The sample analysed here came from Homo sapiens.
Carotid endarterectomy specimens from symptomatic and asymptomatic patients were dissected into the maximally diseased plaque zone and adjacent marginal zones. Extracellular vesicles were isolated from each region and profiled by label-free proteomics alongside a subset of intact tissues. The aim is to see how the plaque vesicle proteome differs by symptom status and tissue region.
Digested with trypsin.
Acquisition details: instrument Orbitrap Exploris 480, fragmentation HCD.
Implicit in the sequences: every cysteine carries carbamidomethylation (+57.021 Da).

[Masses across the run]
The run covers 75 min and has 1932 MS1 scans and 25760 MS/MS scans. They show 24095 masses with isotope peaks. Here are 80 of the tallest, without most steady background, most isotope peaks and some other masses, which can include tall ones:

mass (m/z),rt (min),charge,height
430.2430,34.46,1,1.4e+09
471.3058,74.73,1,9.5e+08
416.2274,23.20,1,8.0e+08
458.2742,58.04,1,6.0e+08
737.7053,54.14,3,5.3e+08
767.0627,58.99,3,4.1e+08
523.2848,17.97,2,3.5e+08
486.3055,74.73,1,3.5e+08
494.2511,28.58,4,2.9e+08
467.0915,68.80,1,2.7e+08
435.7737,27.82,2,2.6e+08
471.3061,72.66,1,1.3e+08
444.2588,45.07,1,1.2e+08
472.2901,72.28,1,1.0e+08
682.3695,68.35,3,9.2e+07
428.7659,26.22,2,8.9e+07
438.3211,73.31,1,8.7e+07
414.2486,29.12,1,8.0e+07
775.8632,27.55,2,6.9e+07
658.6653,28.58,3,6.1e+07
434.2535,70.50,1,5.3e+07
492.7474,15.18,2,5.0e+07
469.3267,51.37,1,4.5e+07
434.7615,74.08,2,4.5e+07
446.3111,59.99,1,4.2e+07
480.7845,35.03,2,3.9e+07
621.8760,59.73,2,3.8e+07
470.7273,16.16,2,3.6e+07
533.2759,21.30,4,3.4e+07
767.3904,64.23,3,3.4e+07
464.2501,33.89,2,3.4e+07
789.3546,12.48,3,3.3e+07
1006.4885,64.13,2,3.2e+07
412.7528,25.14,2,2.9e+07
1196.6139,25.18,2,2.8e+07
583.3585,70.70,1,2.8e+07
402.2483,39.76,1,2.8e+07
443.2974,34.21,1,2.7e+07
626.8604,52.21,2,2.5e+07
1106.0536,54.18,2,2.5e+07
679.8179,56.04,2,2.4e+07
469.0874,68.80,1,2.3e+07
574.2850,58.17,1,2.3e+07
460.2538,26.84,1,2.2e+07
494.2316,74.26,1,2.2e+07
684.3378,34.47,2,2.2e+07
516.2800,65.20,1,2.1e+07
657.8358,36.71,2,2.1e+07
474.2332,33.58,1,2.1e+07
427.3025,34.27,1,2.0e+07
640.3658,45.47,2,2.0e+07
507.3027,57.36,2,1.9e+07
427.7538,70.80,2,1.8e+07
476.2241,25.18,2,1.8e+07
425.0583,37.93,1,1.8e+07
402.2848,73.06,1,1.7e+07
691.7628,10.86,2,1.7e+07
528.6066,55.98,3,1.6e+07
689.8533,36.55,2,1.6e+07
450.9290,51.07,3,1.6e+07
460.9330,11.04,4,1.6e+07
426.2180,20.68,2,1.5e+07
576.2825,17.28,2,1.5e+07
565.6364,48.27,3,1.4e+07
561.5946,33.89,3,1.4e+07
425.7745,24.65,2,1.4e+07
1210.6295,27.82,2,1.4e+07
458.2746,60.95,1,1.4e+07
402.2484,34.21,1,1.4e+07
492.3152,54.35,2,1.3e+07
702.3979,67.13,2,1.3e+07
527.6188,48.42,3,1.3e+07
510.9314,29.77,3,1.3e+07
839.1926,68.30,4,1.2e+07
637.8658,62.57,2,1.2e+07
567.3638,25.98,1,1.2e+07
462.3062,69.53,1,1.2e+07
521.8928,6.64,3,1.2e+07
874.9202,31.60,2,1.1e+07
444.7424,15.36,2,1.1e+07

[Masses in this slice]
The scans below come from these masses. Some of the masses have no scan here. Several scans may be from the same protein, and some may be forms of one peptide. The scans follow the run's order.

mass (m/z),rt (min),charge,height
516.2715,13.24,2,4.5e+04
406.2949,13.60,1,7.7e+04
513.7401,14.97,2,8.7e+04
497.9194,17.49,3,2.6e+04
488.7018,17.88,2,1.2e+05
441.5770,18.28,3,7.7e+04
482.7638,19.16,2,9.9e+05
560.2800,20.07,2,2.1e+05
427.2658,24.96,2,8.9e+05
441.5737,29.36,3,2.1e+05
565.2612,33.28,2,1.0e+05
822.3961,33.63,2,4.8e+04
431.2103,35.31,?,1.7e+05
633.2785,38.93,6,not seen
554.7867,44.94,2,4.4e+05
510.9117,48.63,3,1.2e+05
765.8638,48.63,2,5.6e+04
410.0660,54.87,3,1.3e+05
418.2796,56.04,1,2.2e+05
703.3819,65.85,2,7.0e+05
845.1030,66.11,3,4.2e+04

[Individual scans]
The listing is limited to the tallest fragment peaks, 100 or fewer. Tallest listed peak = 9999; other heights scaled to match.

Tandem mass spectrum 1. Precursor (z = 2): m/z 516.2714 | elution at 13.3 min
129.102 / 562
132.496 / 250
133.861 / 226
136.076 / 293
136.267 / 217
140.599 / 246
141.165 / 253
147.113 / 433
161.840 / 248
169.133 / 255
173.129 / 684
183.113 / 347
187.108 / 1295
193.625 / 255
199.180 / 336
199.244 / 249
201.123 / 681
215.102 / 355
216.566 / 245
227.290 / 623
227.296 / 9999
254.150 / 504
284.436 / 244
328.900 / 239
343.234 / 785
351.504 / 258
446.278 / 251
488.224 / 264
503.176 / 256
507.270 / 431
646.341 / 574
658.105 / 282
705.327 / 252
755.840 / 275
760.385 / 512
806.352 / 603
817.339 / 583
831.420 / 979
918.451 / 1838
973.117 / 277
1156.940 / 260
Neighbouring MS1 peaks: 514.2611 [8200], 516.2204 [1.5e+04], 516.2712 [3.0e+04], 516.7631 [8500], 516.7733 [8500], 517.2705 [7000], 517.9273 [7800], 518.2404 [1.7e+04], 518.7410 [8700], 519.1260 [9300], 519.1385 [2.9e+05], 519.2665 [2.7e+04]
Proposed peptide: ISANSTDPVK (99%)
Interpreted peaks:
ion	m/z
y1-H2O	129.102
y1	147.113
a2	173.129
b2-H2O	183.113
b2	201.123
b3-H2O	254.150
y3	343.234
p-H2O^2	507.270
y6	646.341
y7	760.385
y8	831.420
y9	918.451

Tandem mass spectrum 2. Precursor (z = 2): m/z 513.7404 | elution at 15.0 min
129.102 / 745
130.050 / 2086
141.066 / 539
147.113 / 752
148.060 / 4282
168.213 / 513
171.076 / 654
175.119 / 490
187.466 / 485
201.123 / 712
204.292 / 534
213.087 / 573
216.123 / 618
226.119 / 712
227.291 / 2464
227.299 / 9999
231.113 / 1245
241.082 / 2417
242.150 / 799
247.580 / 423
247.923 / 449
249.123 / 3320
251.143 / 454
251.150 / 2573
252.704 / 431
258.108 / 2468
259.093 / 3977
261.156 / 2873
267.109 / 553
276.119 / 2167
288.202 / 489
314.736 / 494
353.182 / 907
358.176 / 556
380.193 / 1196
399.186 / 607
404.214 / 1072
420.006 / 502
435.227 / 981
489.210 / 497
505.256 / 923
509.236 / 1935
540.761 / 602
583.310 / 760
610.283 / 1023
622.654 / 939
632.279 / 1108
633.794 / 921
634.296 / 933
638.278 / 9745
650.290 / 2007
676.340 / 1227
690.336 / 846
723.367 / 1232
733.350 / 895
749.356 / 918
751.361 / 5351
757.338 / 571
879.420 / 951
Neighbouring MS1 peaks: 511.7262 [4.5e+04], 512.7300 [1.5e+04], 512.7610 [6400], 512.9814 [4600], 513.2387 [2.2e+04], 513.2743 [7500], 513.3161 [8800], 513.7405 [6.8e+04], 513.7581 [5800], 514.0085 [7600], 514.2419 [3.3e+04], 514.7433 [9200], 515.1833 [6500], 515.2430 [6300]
Proposed peptide: LHEEEIQE (99%)
Interpreted peaks:
ion	m/z
y1-H2O	130.050
y1	148.060
internal-IQ	242.150
b2	251.150
y2-H2O	258.108
y2-NH3	259.093
internal-HE	267.109
y2	276.119
b3	380.193
b4	509.236
a5	610.283
b5	638.278
a6	723.367
b6-H2O	733.350
b6	751.361
b7	879.420

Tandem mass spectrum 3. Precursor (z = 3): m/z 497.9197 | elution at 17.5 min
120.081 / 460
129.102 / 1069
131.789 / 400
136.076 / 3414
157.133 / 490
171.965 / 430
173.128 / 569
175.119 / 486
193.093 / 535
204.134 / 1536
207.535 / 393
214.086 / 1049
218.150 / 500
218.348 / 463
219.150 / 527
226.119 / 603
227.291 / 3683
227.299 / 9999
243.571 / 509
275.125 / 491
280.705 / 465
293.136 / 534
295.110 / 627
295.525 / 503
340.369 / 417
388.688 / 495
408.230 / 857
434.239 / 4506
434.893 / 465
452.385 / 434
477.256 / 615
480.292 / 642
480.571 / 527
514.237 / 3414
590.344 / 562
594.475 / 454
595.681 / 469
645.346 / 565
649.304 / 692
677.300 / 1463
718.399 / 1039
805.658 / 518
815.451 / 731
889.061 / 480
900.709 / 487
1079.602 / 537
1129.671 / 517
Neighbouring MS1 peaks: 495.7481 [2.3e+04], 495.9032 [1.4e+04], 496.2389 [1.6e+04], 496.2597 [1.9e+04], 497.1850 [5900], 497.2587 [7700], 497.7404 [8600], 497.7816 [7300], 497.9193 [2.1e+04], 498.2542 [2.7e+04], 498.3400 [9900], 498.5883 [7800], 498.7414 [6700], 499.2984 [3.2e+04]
Proposed peptide: RDQNYPGAIAIHH (99%)
Interpreted peaks:
ion	m/z
imm Y	136.076
internal-PGA	226.119
y2-H2O	275.125
y2	293.136
y8^2	408.230
y4	477.256
b4	514.237
y5	590.344
a5	649.304
b5	677.300
y7	718.399
y8	815.451

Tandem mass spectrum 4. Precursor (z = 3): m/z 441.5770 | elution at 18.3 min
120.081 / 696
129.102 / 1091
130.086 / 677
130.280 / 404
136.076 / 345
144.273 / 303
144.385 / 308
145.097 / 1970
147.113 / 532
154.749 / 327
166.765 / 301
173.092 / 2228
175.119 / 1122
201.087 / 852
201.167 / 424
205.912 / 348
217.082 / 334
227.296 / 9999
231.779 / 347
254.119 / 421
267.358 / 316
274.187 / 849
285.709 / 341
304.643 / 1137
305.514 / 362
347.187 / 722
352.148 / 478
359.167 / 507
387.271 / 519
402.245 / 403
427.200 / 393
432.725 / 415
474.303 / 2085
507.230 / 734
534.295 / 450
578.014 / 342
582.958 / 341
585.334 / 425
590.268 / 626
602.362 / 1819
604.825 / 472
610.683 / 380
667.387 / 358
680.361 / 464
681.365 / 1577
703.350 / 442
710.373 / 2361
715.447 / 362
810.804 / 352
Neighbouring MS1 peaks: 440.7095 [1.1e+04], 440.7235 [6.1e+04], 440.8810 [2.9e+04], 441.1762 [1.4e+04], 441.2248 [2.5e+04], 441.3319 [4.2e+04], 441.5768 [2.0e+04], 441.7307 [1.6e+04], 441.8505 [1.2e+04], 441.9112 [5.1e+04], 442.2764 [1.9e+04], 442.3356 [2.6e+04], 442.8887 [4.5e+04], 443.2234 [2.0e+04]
Proposed peptide: PSNHATIQSIVR (99%)
Interpreted peaks:
ion	m/z
y1	175.119
b5^2	254.119
y2	274.187
b6^2	304.643
y3	387.271
y4	474.303
b5	507.230
y5-NH3	585.334
b6-H2O	590.268
y5	602.362
y11-NH3^2	604.825
b7-H2O	703.350
y6	715.447

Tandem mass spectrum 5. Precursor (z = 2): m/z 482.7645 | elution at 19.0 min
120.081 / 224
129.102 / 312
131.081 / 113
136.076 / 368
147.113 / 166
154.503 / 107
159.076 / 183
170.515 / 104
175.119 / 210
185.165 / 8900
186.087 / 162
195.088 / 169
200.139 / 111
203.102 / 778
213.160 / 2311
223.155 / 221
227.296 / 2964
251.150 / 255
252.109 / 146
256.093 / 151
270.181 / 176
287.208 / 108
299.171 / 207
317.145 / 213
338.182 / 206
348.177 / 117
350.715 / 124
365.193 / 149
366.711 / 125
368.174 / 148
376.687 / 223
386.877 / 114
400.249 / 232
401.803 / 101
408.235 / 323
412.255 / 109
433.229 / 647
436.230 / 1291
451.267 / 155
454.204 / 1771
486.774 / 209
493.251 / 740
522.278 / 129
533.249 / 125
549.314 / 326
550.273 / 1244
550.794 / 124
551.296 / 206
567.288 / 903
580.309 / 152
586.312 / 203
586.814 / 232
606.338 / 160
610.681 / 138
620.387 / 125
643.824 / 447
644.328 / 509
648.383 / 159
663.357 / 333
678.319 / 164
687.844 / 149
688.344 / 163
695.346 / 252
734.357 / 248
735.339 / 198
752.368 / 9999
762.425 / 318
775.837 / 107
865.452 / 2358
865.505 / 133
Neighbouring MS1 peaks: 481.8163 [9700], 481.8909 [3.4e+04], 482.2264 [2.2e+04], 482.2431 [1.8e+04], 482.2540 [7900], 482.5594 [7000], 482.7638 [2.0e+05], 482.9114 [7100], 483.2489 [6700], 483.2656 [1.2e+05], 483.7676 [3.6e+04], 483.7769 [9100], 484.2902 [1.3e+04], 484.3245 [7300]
Proposed peptide: VLGQLHGGPS (99%)
Interpreted peaks:
ion	m/z
a2	185.165
internal-GQ	186.087
internal-HG	195.088
y2	203.102
b2	213.160
internal-LH-CO	223.155
internal-LH	251.150
internal-HGG	252.109
b3	270.181
internal-LGQ	299.171
y4	317.145
y7^2	348.177
internal-LHGG	365.193
y8-NH3^2	368.174
y8^2	376.687
internal-LGQL	412.255
y9^2	433.229
internal-GQLH	436.230
y5	454.204
y6	567.288
a6	620.387
b6	648.383
y7-NH3	678.319
y7	695.346
y8-H2O	734.357
y8-NH3	735.339
y8	752.368
b8	762.425
y9	865.452

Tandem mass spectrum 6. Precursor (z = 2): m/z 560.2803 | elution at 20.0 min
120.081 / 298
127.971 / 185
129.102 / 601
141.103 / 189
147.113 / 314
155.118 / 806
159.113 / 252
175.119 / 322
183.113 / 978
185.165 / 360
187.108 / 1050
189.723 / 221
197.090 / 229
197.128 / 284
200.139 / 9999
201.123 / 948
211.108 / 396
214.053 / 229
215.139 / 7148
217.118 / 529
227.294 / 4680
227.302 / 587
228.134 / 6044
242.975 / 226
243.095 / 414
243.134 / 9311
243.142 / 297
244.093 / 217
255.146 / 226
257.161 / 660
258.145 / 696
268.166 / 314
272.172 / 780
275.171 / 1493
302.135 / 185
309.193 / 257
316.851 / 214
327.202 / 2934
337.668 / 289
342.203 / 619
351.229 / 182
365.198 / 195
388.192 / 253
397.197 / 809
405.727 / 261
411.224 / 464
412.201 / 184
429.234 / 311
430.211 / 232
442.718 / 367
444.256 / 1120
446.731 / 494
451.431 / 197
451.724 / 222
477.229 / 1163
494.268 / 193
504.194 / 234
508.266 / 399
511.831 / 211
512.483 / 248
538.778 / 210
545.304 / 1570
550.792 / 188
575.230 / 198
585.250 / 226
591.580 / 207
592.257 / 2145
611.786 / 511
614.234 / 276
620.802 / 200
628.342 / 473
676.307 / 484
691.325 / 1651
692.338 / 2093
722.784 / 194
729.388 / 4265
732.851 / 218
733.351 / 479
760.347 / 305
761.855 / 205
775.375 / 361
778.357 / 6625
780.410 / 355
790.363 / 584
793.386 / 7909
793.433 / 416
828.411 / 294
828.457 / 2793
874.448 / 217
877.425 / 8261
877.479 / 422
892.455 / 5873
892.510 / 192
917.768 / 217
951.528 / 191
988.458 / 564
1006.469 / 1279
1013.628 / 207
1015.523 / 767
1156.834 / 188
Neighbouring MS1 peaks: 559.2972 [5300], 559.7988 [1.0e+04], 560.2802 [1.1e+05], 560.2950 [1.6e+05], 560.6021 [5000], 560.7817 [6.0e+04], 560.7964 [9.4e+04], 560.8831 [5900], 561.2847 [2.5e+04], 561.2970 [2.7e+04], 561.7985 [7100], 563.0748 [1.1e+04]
Proposed peptide: LEVSVDSDQK (99%)
Interpreted peaks:
ion	m/z
y1-H2O	129.102
y1	147.113
a2	215.139
b2	243.134
y2-H2O	257.161
y2-NH3	258.145
y2	275.171
internal-SVD	302.135
b3	342.203
b4-H2O	411.224
b4	429.234
y8-H2O^2	430.211
y4	477.229
y5-NH3	575.230
y5	592.257
y6	691.325
y7-H2O	760.347
y7	778.357
y8	877.425
y9-H2O	988.458
y9	1006.469
Probably mixed in: NLVTM[+15.9949]TTAPR, charge 2, m/z 560.29; its peaks: y1 175.119, b2 228.134, y2 272.172, b3 327.202, y4 444.256, y5 545.304, y6 692.338, y7 793.386, y8 892.455

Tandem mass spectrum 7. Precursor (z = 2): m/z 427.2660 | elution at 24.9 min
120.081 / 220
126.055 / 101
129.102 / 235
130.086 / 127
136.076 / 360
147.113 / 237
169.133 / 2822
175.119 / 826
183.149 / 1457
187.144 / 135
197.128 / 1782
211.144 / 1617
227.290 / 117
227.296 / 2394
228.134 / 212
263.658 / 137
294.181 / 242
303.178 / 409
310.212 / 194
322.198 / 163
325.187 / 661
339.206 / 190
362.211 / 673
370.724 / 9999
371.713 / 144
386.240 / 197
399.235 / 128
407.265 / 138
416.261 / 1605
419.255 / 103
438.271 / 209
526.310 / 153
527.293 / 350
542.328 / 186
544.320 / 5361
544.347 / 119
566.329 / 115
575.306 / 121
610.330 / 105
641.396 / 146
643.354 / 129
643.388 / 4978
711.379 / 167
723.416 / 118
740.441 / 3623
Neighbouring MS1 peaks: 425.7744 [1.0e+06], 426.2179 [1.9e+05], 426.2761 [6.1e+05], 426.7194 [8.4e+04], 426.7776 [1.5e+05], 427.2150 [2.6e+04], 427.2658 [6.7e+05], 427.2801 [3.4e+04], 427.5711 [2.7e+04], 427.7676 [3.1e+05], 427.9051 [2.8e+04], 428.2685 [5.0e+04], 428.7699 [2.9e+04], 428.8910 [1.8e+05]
Proposed peptide: LPVQLQR (85%) or IPVQLQR (10%)
Interpreted peaks under the best match:
ion	m/z
internal-PV-CO	169.133
y1	175.119
a2	183.149
internal-PV	197.128
b2	211.144
internal-VQ	228.134
y2	303.178
b3	310.212
y5^2	322.198
internal-PVQ	325.187
y6-NH3^2	362.211
y6^2	370.724
y3-NH3	399.235
y3	416.261
b4	438.271
y4-H2O	526.310
y4-NH3	527.293
y4	544.320
internal-PVQLQ	566.329
y5	643.388
y6-NH3	723.416
y6	740.441

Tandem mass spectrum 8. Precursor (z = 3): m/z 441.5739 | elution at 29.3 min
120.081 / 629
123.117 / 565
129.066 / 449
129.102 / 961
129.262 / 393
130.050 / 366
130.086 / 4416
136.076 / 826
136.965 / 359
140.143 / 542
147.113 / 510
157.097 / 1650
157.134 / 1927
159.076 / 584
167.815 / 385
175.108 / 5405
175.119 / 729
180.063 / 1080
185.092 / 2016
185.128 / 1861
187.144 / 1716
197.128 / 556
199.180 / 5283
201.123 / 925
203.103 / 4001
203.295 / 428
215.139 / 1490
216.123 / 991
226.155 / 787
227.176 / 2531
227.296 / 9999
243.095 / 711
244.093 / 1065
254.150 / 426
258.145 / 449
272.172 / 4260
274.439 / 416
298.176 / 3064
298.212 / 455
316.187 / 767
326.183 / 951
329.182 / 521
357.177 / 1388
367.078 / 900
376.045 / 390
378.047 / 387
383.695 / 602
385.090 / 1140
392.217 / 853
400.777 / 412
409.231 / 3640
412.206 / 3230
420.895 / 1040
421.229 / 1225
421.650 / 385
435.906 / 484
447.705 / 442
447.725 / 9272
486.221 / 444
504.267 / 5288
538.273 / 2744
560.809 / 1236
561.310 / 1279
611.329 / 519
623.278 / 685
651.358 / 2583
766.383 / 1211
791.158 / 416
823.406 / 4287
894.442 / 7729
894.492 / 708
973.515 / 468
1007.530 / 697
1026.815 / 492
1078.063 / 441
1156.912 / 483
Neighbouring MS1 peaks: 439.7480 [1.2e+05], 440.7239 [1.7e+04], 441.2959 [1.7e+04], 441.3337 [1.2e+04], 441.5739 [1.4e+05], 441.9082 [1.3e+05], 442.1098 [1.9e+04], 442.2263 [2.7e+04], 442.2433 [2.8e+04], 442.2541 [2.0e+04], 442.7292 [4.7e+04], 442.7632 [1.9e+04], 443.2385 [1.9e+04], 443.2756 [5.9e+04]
Proposed peptide: TTLLAGDIEHPR (99%)
Interpreted peaks:
ion	m/z
internal-AG	129.066
internal-LA-CO	157.134
a2	175.108
y1	175.119
b2-H2O	185.092
internal-LA	185.128
internal-TL-CO	187.144
internal-TL-H2O	197.128
internal-LL-CO	199.180
b2	203.103
internal-TL	215.139
internal-LL	227.176
internal-AGD	244.093
y2	272.172
b3-H2O	298.176
internal-LLA	298.212
b3	316.187
y5^2	326.183
internal-LAGD	357.177
y6^2	383.695
y3	409.231
y7^2	412.206
y8^2	447.725
y9^2	504.267
y4	538.273
y10^2	560.809
y10^2+i	561.310
y11^2	611.329
y5	651.358
y6	766.383
y7	823.406
y8	894.442
y9	1007.530

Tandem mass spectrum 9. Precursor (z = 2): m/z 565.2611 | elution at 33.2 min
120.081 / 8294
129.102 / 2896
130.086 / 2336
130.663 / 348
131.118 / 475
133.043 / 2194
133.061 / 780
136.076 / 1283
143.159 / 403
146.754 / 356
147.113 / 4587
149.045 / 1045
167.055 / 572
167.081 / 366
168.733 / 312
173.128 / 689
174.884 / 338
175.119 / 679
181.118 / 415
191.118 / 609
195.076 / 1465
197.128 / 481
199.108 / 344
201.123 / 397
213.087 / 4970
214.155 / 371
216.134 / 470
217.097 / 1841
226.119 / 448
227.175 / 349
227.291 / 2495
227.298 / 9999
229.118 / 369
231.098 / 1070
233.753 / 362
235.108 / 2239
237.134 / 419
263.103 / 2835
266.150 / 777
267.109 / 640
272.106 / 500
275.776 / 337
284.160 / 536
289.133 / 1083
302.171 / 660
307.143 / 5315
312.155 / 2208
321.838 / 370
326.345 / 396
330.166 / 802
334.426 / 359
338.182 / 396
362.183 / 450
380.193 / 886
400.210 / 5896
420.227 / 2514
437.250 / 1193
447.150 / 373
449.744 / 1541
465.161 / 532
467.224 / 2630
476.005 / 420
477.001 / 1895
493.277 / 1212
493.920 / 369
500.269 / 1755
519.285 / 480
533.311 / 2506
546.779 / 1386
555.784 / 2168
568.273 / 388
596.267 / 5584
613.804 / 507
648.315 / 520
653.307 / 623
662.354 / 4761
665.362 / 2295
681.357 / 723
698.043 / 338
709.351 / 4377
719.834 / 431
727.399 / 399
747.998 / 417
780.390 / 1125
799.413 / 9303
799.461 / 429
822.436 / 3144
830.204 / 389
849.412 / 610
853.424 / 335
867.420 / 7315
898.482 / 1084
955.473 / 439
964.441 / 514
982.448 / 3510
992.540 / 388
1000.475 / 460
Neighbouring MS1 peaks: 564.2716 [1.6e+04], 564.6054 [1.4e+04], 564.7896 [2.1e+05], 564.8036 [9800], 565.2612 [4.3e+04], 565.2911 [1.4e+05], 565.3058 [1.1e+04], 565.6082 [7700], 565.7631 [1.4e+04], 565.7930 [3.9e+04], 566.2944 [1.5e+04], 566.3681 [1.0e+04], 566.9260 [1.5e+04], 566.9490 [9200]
Proposed peptide: FDSDVEVYR (99%)
Interpreted peaks:
ion	m/z
imm F	120.081
imm Y	136.076
y1	175.119
a2	235.108
b2	263.103
y2	338.182
y3-NH3	420.227
y3	437.250
b4-H2O	447.150
b4	465.161
y5	665.362
y6	780.390
y7-H2O	849.412
y7	867.420
y8-H2O	964.441
y8	982.448

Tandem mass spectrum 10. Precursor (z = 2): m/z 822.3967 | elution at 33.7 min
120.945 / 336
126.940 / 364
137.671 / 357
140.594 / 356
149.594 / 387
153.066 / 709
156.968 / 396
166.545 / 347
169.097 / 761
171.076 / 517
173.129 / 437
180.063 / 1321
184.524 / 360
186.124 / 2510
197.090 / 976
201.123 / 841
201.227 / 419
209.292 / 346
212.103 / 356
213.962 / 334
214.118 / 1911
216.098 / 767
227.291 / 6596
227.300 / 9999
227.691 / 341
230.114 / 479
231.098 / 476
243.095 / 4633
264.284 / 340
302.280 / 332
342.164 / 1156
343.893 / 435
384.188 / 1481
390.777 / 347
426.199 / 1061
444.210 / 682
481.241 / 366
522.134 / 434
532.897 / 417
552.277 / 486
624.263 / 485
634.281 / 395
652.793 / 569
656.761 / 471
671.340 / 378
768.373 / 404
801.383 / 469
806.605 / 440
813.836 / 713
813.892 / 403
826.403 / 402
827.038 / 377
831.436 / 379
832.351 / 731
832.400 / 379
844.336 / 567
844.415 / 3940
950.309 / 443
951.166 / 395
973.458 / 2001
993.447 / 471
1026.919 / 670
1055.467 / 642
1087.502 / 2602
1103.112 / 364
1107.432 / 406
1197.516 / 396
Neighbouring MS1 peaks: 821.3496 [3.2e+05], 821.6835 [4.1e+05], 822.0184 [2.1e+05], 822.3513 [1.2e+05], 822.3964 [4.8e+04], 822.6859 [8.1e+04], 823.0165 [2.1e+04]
Proposed peptide: NVTELNEPLSNEER (90%)
Interpreted peaks:
ion	m/z
a2	186.124
b2-NH3	197.090
b2	214.118
b4-H2O	426.199
b4	444.210
y5	634.281
b6	671.340
p-NH3^2	813.892
y7-H2O	826.403
y7	844.415
y8	973.458
y9	1087.502

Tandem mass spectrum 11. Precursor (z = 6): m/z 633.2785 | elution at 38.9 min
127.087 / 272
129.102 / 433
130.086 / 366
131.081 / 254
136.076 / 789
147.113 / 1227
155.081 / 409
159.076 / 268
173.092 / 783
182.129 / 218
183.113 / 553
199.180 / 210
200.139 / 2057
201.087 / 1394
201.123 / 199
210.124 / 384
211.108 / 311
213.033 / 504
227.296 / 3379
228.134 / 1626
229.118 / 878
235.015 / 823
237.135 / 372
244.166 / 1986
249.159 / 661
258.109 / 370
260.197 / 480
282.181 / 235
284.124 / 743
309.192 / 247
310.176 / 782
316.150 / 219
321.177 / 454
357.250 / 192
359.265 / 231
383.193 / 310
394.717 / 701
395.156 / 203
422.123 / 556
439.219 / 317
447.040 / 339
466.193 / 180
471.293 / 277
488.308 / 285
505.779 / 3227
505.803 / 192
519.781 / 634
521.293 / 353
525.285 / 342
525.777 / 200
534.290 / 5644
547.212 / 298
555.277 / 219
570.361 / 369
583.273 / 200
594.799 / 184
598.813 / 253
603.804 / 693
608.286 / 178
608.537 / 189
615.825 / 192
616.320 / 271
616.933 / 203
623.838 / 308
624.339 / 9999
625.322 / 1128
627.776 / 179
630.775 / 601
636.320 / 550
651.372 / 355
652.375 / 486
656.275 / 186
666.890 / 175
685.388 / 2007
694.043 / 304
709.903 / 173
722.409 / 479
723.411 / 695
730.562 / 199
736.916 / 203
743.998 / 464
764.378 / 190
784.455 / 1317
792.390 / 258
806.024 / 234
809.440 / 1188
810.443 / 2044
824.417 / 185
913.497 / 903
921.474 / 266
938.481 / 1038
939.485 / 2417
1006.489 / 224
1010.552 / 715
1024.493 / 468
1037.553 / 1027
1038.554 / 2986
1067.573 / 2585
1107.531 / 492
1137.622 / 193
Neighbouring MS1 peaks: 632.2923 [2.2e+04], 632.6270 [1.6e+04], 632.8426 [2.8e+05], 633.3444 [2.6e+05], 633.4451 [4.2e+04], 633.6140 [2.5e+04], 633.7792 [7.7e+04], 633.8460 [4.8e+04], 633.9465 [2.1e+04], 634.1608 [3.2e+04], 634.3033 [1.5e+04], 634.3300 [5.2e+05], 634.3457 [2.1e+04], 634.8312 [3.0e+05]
Proposed peptide: unassigned
Part of the spectrum fits: QVVESAYEVIK, charge 2, m/z 632.84; its peaks: y1 147.113, b2 228.134, y2 260.197, y3 359.265, y4 488.308, y5 651.372, y6 722.409, y7 809.440, y8 938.481, y9 1037.553

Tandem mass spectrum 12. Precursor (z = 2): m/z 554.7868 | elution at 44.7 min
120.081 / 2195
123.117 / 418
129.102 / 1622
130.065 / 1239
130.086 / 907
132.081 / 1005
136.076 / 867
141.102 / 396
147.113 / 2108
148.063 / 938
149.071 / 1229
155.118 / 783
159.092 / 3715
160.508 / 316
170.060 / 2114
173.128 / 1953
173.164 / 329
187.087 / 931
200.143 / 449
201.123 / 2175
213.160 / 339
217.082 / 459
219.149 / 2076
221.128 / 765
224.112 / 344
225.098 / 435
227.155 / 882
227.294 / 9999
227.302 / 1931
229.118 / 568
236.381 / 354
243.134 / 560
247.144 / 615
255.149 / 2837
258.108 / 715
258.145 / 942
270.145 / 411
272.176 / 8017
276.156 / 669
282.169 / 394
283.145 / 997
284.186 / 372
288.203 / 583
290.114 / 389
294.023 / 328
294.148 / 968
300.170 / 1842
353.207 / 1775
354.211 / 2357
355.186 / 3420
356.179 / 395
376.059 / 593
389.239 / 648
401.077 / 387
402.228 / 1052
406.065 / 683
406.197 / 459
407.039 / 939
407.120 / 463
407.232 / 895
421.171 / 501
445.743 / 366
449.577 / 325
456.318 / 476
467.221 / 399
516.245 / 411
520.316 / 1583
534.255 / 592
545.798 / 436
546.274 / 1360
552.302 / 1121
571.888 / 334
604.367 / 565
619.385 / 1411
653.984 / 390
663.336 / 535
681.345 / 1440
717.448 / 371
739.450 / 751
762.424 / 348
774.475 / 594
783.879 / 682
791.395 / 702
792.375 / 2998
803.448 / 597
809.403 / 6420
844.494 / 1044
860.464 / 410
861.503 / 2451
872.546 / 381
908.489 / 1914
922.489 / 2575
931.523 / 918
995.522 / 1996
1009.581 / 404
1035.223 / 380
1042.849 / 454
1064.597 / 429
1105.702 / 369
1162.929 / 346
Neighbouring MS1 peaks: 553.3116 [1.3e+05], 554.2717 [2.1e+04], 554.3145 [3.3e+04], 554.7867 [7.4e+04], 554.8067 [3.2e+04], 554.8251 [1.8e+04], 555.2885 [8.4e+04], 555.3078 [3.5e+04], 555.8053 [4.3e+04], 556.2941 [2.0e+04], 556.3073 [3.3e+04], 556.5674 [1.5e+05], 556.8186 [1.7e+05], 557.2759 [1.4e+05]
Proposed peptide: WIQEYLEK (99%)
Interpreted peaks:
ion	m/z
y1-H2O	129.102
y1-NH3	130.086
imm Y	136.076
y1	147.113
imm W	159.092
y2-H2O	258.145
a2	272.176
y2	276.156
b2	300.170
y3	389.239
internal-EYL	406.197
internal-QEY	421.171
internal-IQEY	534.255
p-NH3^2	546.274
y4	552.302
y5-H2O	663.336
y5	681.345
y6-H2O	791.395
y6-NH3	792.375
y6	809.403
y7	922.489

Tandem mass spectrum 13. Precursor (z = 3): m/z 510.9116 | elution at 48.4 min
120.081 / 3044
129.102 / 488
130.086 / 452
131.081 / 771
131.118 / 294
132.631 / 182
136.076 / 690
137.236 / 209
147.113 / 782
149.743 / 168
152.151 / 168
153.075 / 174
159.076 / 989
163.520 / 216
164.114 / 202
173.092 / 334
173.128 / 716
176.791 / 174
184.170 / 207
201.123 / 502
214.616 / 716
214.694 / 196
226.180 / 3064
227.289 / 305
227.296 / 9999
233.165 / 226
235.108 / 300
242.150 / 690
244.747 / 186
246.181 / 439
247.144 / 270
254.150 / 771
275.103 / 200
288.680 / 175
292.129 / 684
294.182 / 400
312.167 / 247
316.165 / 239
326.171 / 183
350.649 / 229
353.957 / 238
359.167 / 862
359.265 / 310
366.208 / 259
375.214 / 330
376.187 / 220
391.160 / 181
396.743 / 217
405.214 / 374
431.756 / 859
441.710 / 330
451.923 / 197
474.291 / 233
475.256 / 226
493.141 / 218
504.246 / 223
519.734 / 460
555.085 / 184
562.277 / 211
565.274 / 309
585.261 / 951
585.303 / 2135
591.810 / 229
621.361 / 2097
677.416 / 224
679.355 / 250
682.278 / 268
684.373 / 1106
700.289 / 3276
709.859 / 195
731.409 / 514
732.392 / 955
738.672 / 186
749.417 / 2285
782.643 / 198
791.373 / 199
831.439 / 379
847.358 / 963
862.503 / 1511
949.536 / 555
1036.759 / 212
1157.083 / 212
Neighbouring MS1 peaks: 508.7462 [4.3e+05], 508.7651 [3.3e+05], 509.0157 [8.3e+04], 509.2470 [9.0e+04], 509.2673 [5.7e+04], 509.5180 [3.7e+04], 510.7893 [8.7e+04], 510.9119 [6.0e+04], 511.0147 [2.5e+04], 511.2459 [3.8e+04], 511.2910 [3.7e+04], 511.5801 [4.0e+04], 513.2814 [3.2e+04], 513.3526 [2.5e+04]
Proposed peptide: RDSPEDFVYQFK (99%)
Interpreted peaks:
ion	m/z
imm F	120.081
y1-H2O	129.102
y1-NH3	130.086
imm Y	136.076
y1	147.113
y2	294.182
b6^2	350.649
b3	359.167
y3-NH3	405.214
b5	585.261
y4	585.303
b6-H2O	682.278
y5	684.373
b6	700.289
y6	831.439
b7	847.358

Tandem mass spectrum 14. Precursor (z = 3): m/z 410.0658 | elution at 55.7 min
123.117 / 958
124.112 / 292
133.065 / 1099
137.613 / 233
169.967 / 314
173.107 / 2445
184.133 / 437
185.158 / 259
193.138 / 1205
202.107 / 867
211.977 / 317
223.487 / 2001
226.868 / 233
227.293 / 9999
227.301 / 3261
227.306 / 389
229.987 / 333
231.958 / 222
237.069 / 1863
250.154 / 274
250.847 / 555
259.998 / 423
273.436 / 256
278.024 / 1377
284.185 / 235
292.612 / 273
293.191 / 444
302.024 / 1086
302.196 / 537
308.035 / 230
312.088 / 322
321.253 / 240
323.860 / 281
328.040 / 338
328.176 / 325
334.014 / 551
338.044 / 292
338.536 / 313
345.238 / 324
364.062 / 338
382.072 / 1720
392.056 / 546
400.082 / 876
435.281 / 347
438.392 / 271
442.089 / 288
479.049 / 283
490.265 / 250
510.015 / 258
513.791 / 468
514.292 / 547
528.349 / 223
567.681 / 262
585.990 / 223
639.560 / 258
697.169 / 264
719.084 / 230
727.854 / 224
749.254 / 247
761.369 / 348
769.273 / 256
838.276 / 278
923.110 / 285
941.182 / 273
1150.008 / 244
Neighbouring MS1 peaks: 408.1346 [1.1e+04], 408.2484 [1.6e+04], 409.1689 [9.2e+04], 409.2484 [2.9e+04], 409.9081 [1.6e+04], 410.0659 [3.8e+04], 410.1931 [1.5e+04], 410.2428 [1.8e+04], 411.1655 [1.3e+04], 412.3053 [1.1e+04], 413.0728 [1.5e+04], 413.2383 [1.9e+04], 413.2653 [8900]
Proposed peptide: no reliable match

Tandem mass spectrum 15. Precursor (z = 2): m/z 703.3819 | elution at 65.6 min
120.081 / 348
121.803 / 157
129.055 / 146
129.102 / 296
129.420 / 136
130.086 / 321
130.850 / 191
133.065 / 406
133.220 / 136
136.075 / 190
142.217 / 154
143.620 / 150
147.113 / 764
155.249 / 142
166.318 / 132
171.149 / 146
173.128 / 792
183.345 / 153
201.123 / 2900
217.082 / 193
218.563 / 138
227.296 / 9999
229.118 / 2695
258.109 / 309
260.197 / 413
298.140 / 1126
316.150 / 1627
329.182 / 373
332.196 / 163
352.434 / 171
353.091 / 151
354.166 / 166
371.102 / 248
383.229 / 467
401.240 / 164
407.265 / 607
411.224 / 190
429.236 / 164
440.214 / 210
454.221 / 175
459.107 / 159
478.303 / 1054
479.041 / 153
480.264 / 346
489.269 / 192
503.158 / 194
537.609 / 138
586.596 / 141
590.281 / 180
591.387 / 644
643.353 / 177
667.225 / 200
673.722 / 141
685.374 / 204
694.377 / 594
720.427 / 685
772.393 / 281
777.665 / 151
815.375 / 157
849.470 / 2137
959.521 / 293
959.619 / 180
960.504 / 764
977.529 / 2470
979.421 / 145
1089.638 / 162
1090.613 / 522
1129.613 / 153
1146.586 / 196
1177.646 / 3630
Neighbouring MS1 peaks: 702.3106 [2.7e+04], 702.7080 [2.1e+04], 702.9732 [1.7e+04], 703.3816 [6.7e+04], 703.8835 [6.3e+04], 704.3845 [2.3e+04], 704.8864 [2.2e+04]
Proposed peptide: VESLQEEIAFLK (99%)
Interpreted peaks:
ion	m/z
imm F	120.081
y1-H2O	129.102
y1-NH3	130.086
y1	147.113
a2	201.123
internal-ES	217.082
b2	229.118
internal-QE	258.109
y2	260.197
b3-H2O	298.140
b3	316.150
internal-SLQ	329.182
internal-IAF	332.196
a4	401.240
y3	407.265
b4-H2O	411.224
b4	429.236
y4	478.303
y8-H2O^2	480.264
y8^2	489.269
y5	591.387
p-H2O^2	694.377
y6	720.427
b7	815.375
y7	849.470
y8-H2O	959.521
y8-NH3	960.504
y8	977.529
y9	1090.613
y10	1177.646

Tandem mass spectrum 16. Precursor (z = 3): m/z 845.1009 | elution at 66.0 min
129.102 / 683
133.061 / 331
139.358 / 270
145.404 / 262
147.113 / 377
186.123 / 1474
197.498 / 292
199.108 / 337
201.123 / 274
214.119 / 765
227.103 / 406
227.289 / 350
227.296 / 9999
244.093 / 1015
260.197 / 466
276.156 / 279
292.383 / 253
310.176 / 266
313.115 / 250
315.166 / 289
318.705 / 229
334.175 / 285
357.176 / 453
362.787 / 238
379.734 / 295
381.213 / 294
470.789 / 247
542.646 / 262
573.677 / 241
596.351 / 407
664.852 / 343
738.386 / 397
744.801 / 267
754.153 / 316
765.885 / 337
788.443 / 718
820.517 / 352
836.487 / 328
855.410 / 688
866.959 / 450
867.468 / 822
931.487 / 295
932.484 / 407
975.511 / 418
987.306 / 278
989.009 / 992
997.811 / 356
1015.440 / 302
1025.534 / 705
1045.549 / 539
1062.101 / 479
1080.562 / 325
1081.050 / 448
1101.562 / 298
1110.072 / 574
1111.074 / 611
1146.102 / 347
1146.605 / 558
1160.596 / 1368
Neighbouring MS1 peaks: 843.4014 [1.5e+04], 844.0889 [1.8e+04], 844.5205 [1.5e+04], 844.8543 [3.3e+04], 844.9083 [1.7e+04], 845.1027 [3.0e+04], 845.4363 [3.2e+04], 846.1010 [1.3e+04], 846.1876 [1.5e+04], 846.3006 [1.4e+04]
Proposed peptide: NVTELN[+0.9840]EPLSNEERNLLSVAYK (80%)
Interpreted peaks:
ion	m/z
y1-H2O	129.102
y1	147.113
a2	186.123
b2	214.119
y2	310.176
b3	315.166
internal-VAY	334.175
y3	381.213
y15^2	866.959
y15^2+i	867.468
y16^2	931.487
y17^2	989.009
y18^2	1045.549
y19-NH3^2	1101.562
y19^2	1110.072
y20^2	1160.596

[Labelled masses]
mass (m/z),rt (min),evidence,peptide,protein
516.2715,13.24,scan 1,ISANSTDPVK,FCGR2A (or a close relative)
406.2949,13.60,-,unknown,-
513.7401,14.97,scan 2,LHEEEIQE,VIM
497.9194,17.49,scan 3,RDQNYPGAIAIHH,"Protease 1 (P15636) of Achromobacter lyticus, a contaminant"
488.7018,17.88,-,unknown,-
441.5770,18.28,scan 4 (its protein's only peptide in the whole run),PSNHATIQSIVR,BMP3 (or a close relative) (rests on one peptide)
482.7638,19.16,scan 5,VLGQLHGGPS,"Protease 1 (P15636) of Achromobacter lyticus, a contaminant"
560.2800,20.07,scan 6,LEVSVDSDQK,ITGAV
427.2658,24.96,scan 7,LPVQLQR,STOM (or a close relative)
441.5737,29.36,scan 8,TTLLAGDIEHPR,LRP1
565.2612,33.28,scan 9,FDSDVEVYR,HLA-DQB1
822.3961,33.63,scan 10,NVTELNEPLSNEER,YWHAG
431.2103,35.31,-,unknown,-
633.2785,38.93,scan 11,unknown,-
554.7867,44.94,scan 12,WIQEYLEK,CXCL12
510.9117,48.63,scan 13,RDSPEDFVYQFK,HLA-DQB1
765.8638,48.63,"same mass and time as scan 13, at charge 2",RDSPEDFVYQFK,HLA-DQB1
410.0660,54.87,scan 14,unknown,-
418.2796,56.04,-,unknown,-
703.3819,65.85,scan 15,VESLQEEIAFLK,VIM
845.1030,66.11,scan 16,NVTELN[+0.9840]EPLSNEERNLLSVAYK (uncertain),"YWHAG, if the peptide is right"

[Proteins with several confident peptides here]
- Scans 2 and 15: 2 peptides of Vimentin (VIM, P08670). These scans cover residues 224-235 and 237-244 of its 466 residues.
- Scans 3 and 5: 2 peptides of Protease 1 (P15636, Achromobacter lyticus), a common contaminant. These scans cover residues 342-354 and 410-419 of its 653 residues.
- Scans 9 and 13: 2 peptides of HLA class II histocompatibility antigen, DQ beta 1 chain (HLA-DQB1, P01920). These scans cover residues 33-44 and 72-80 of its 261 residues.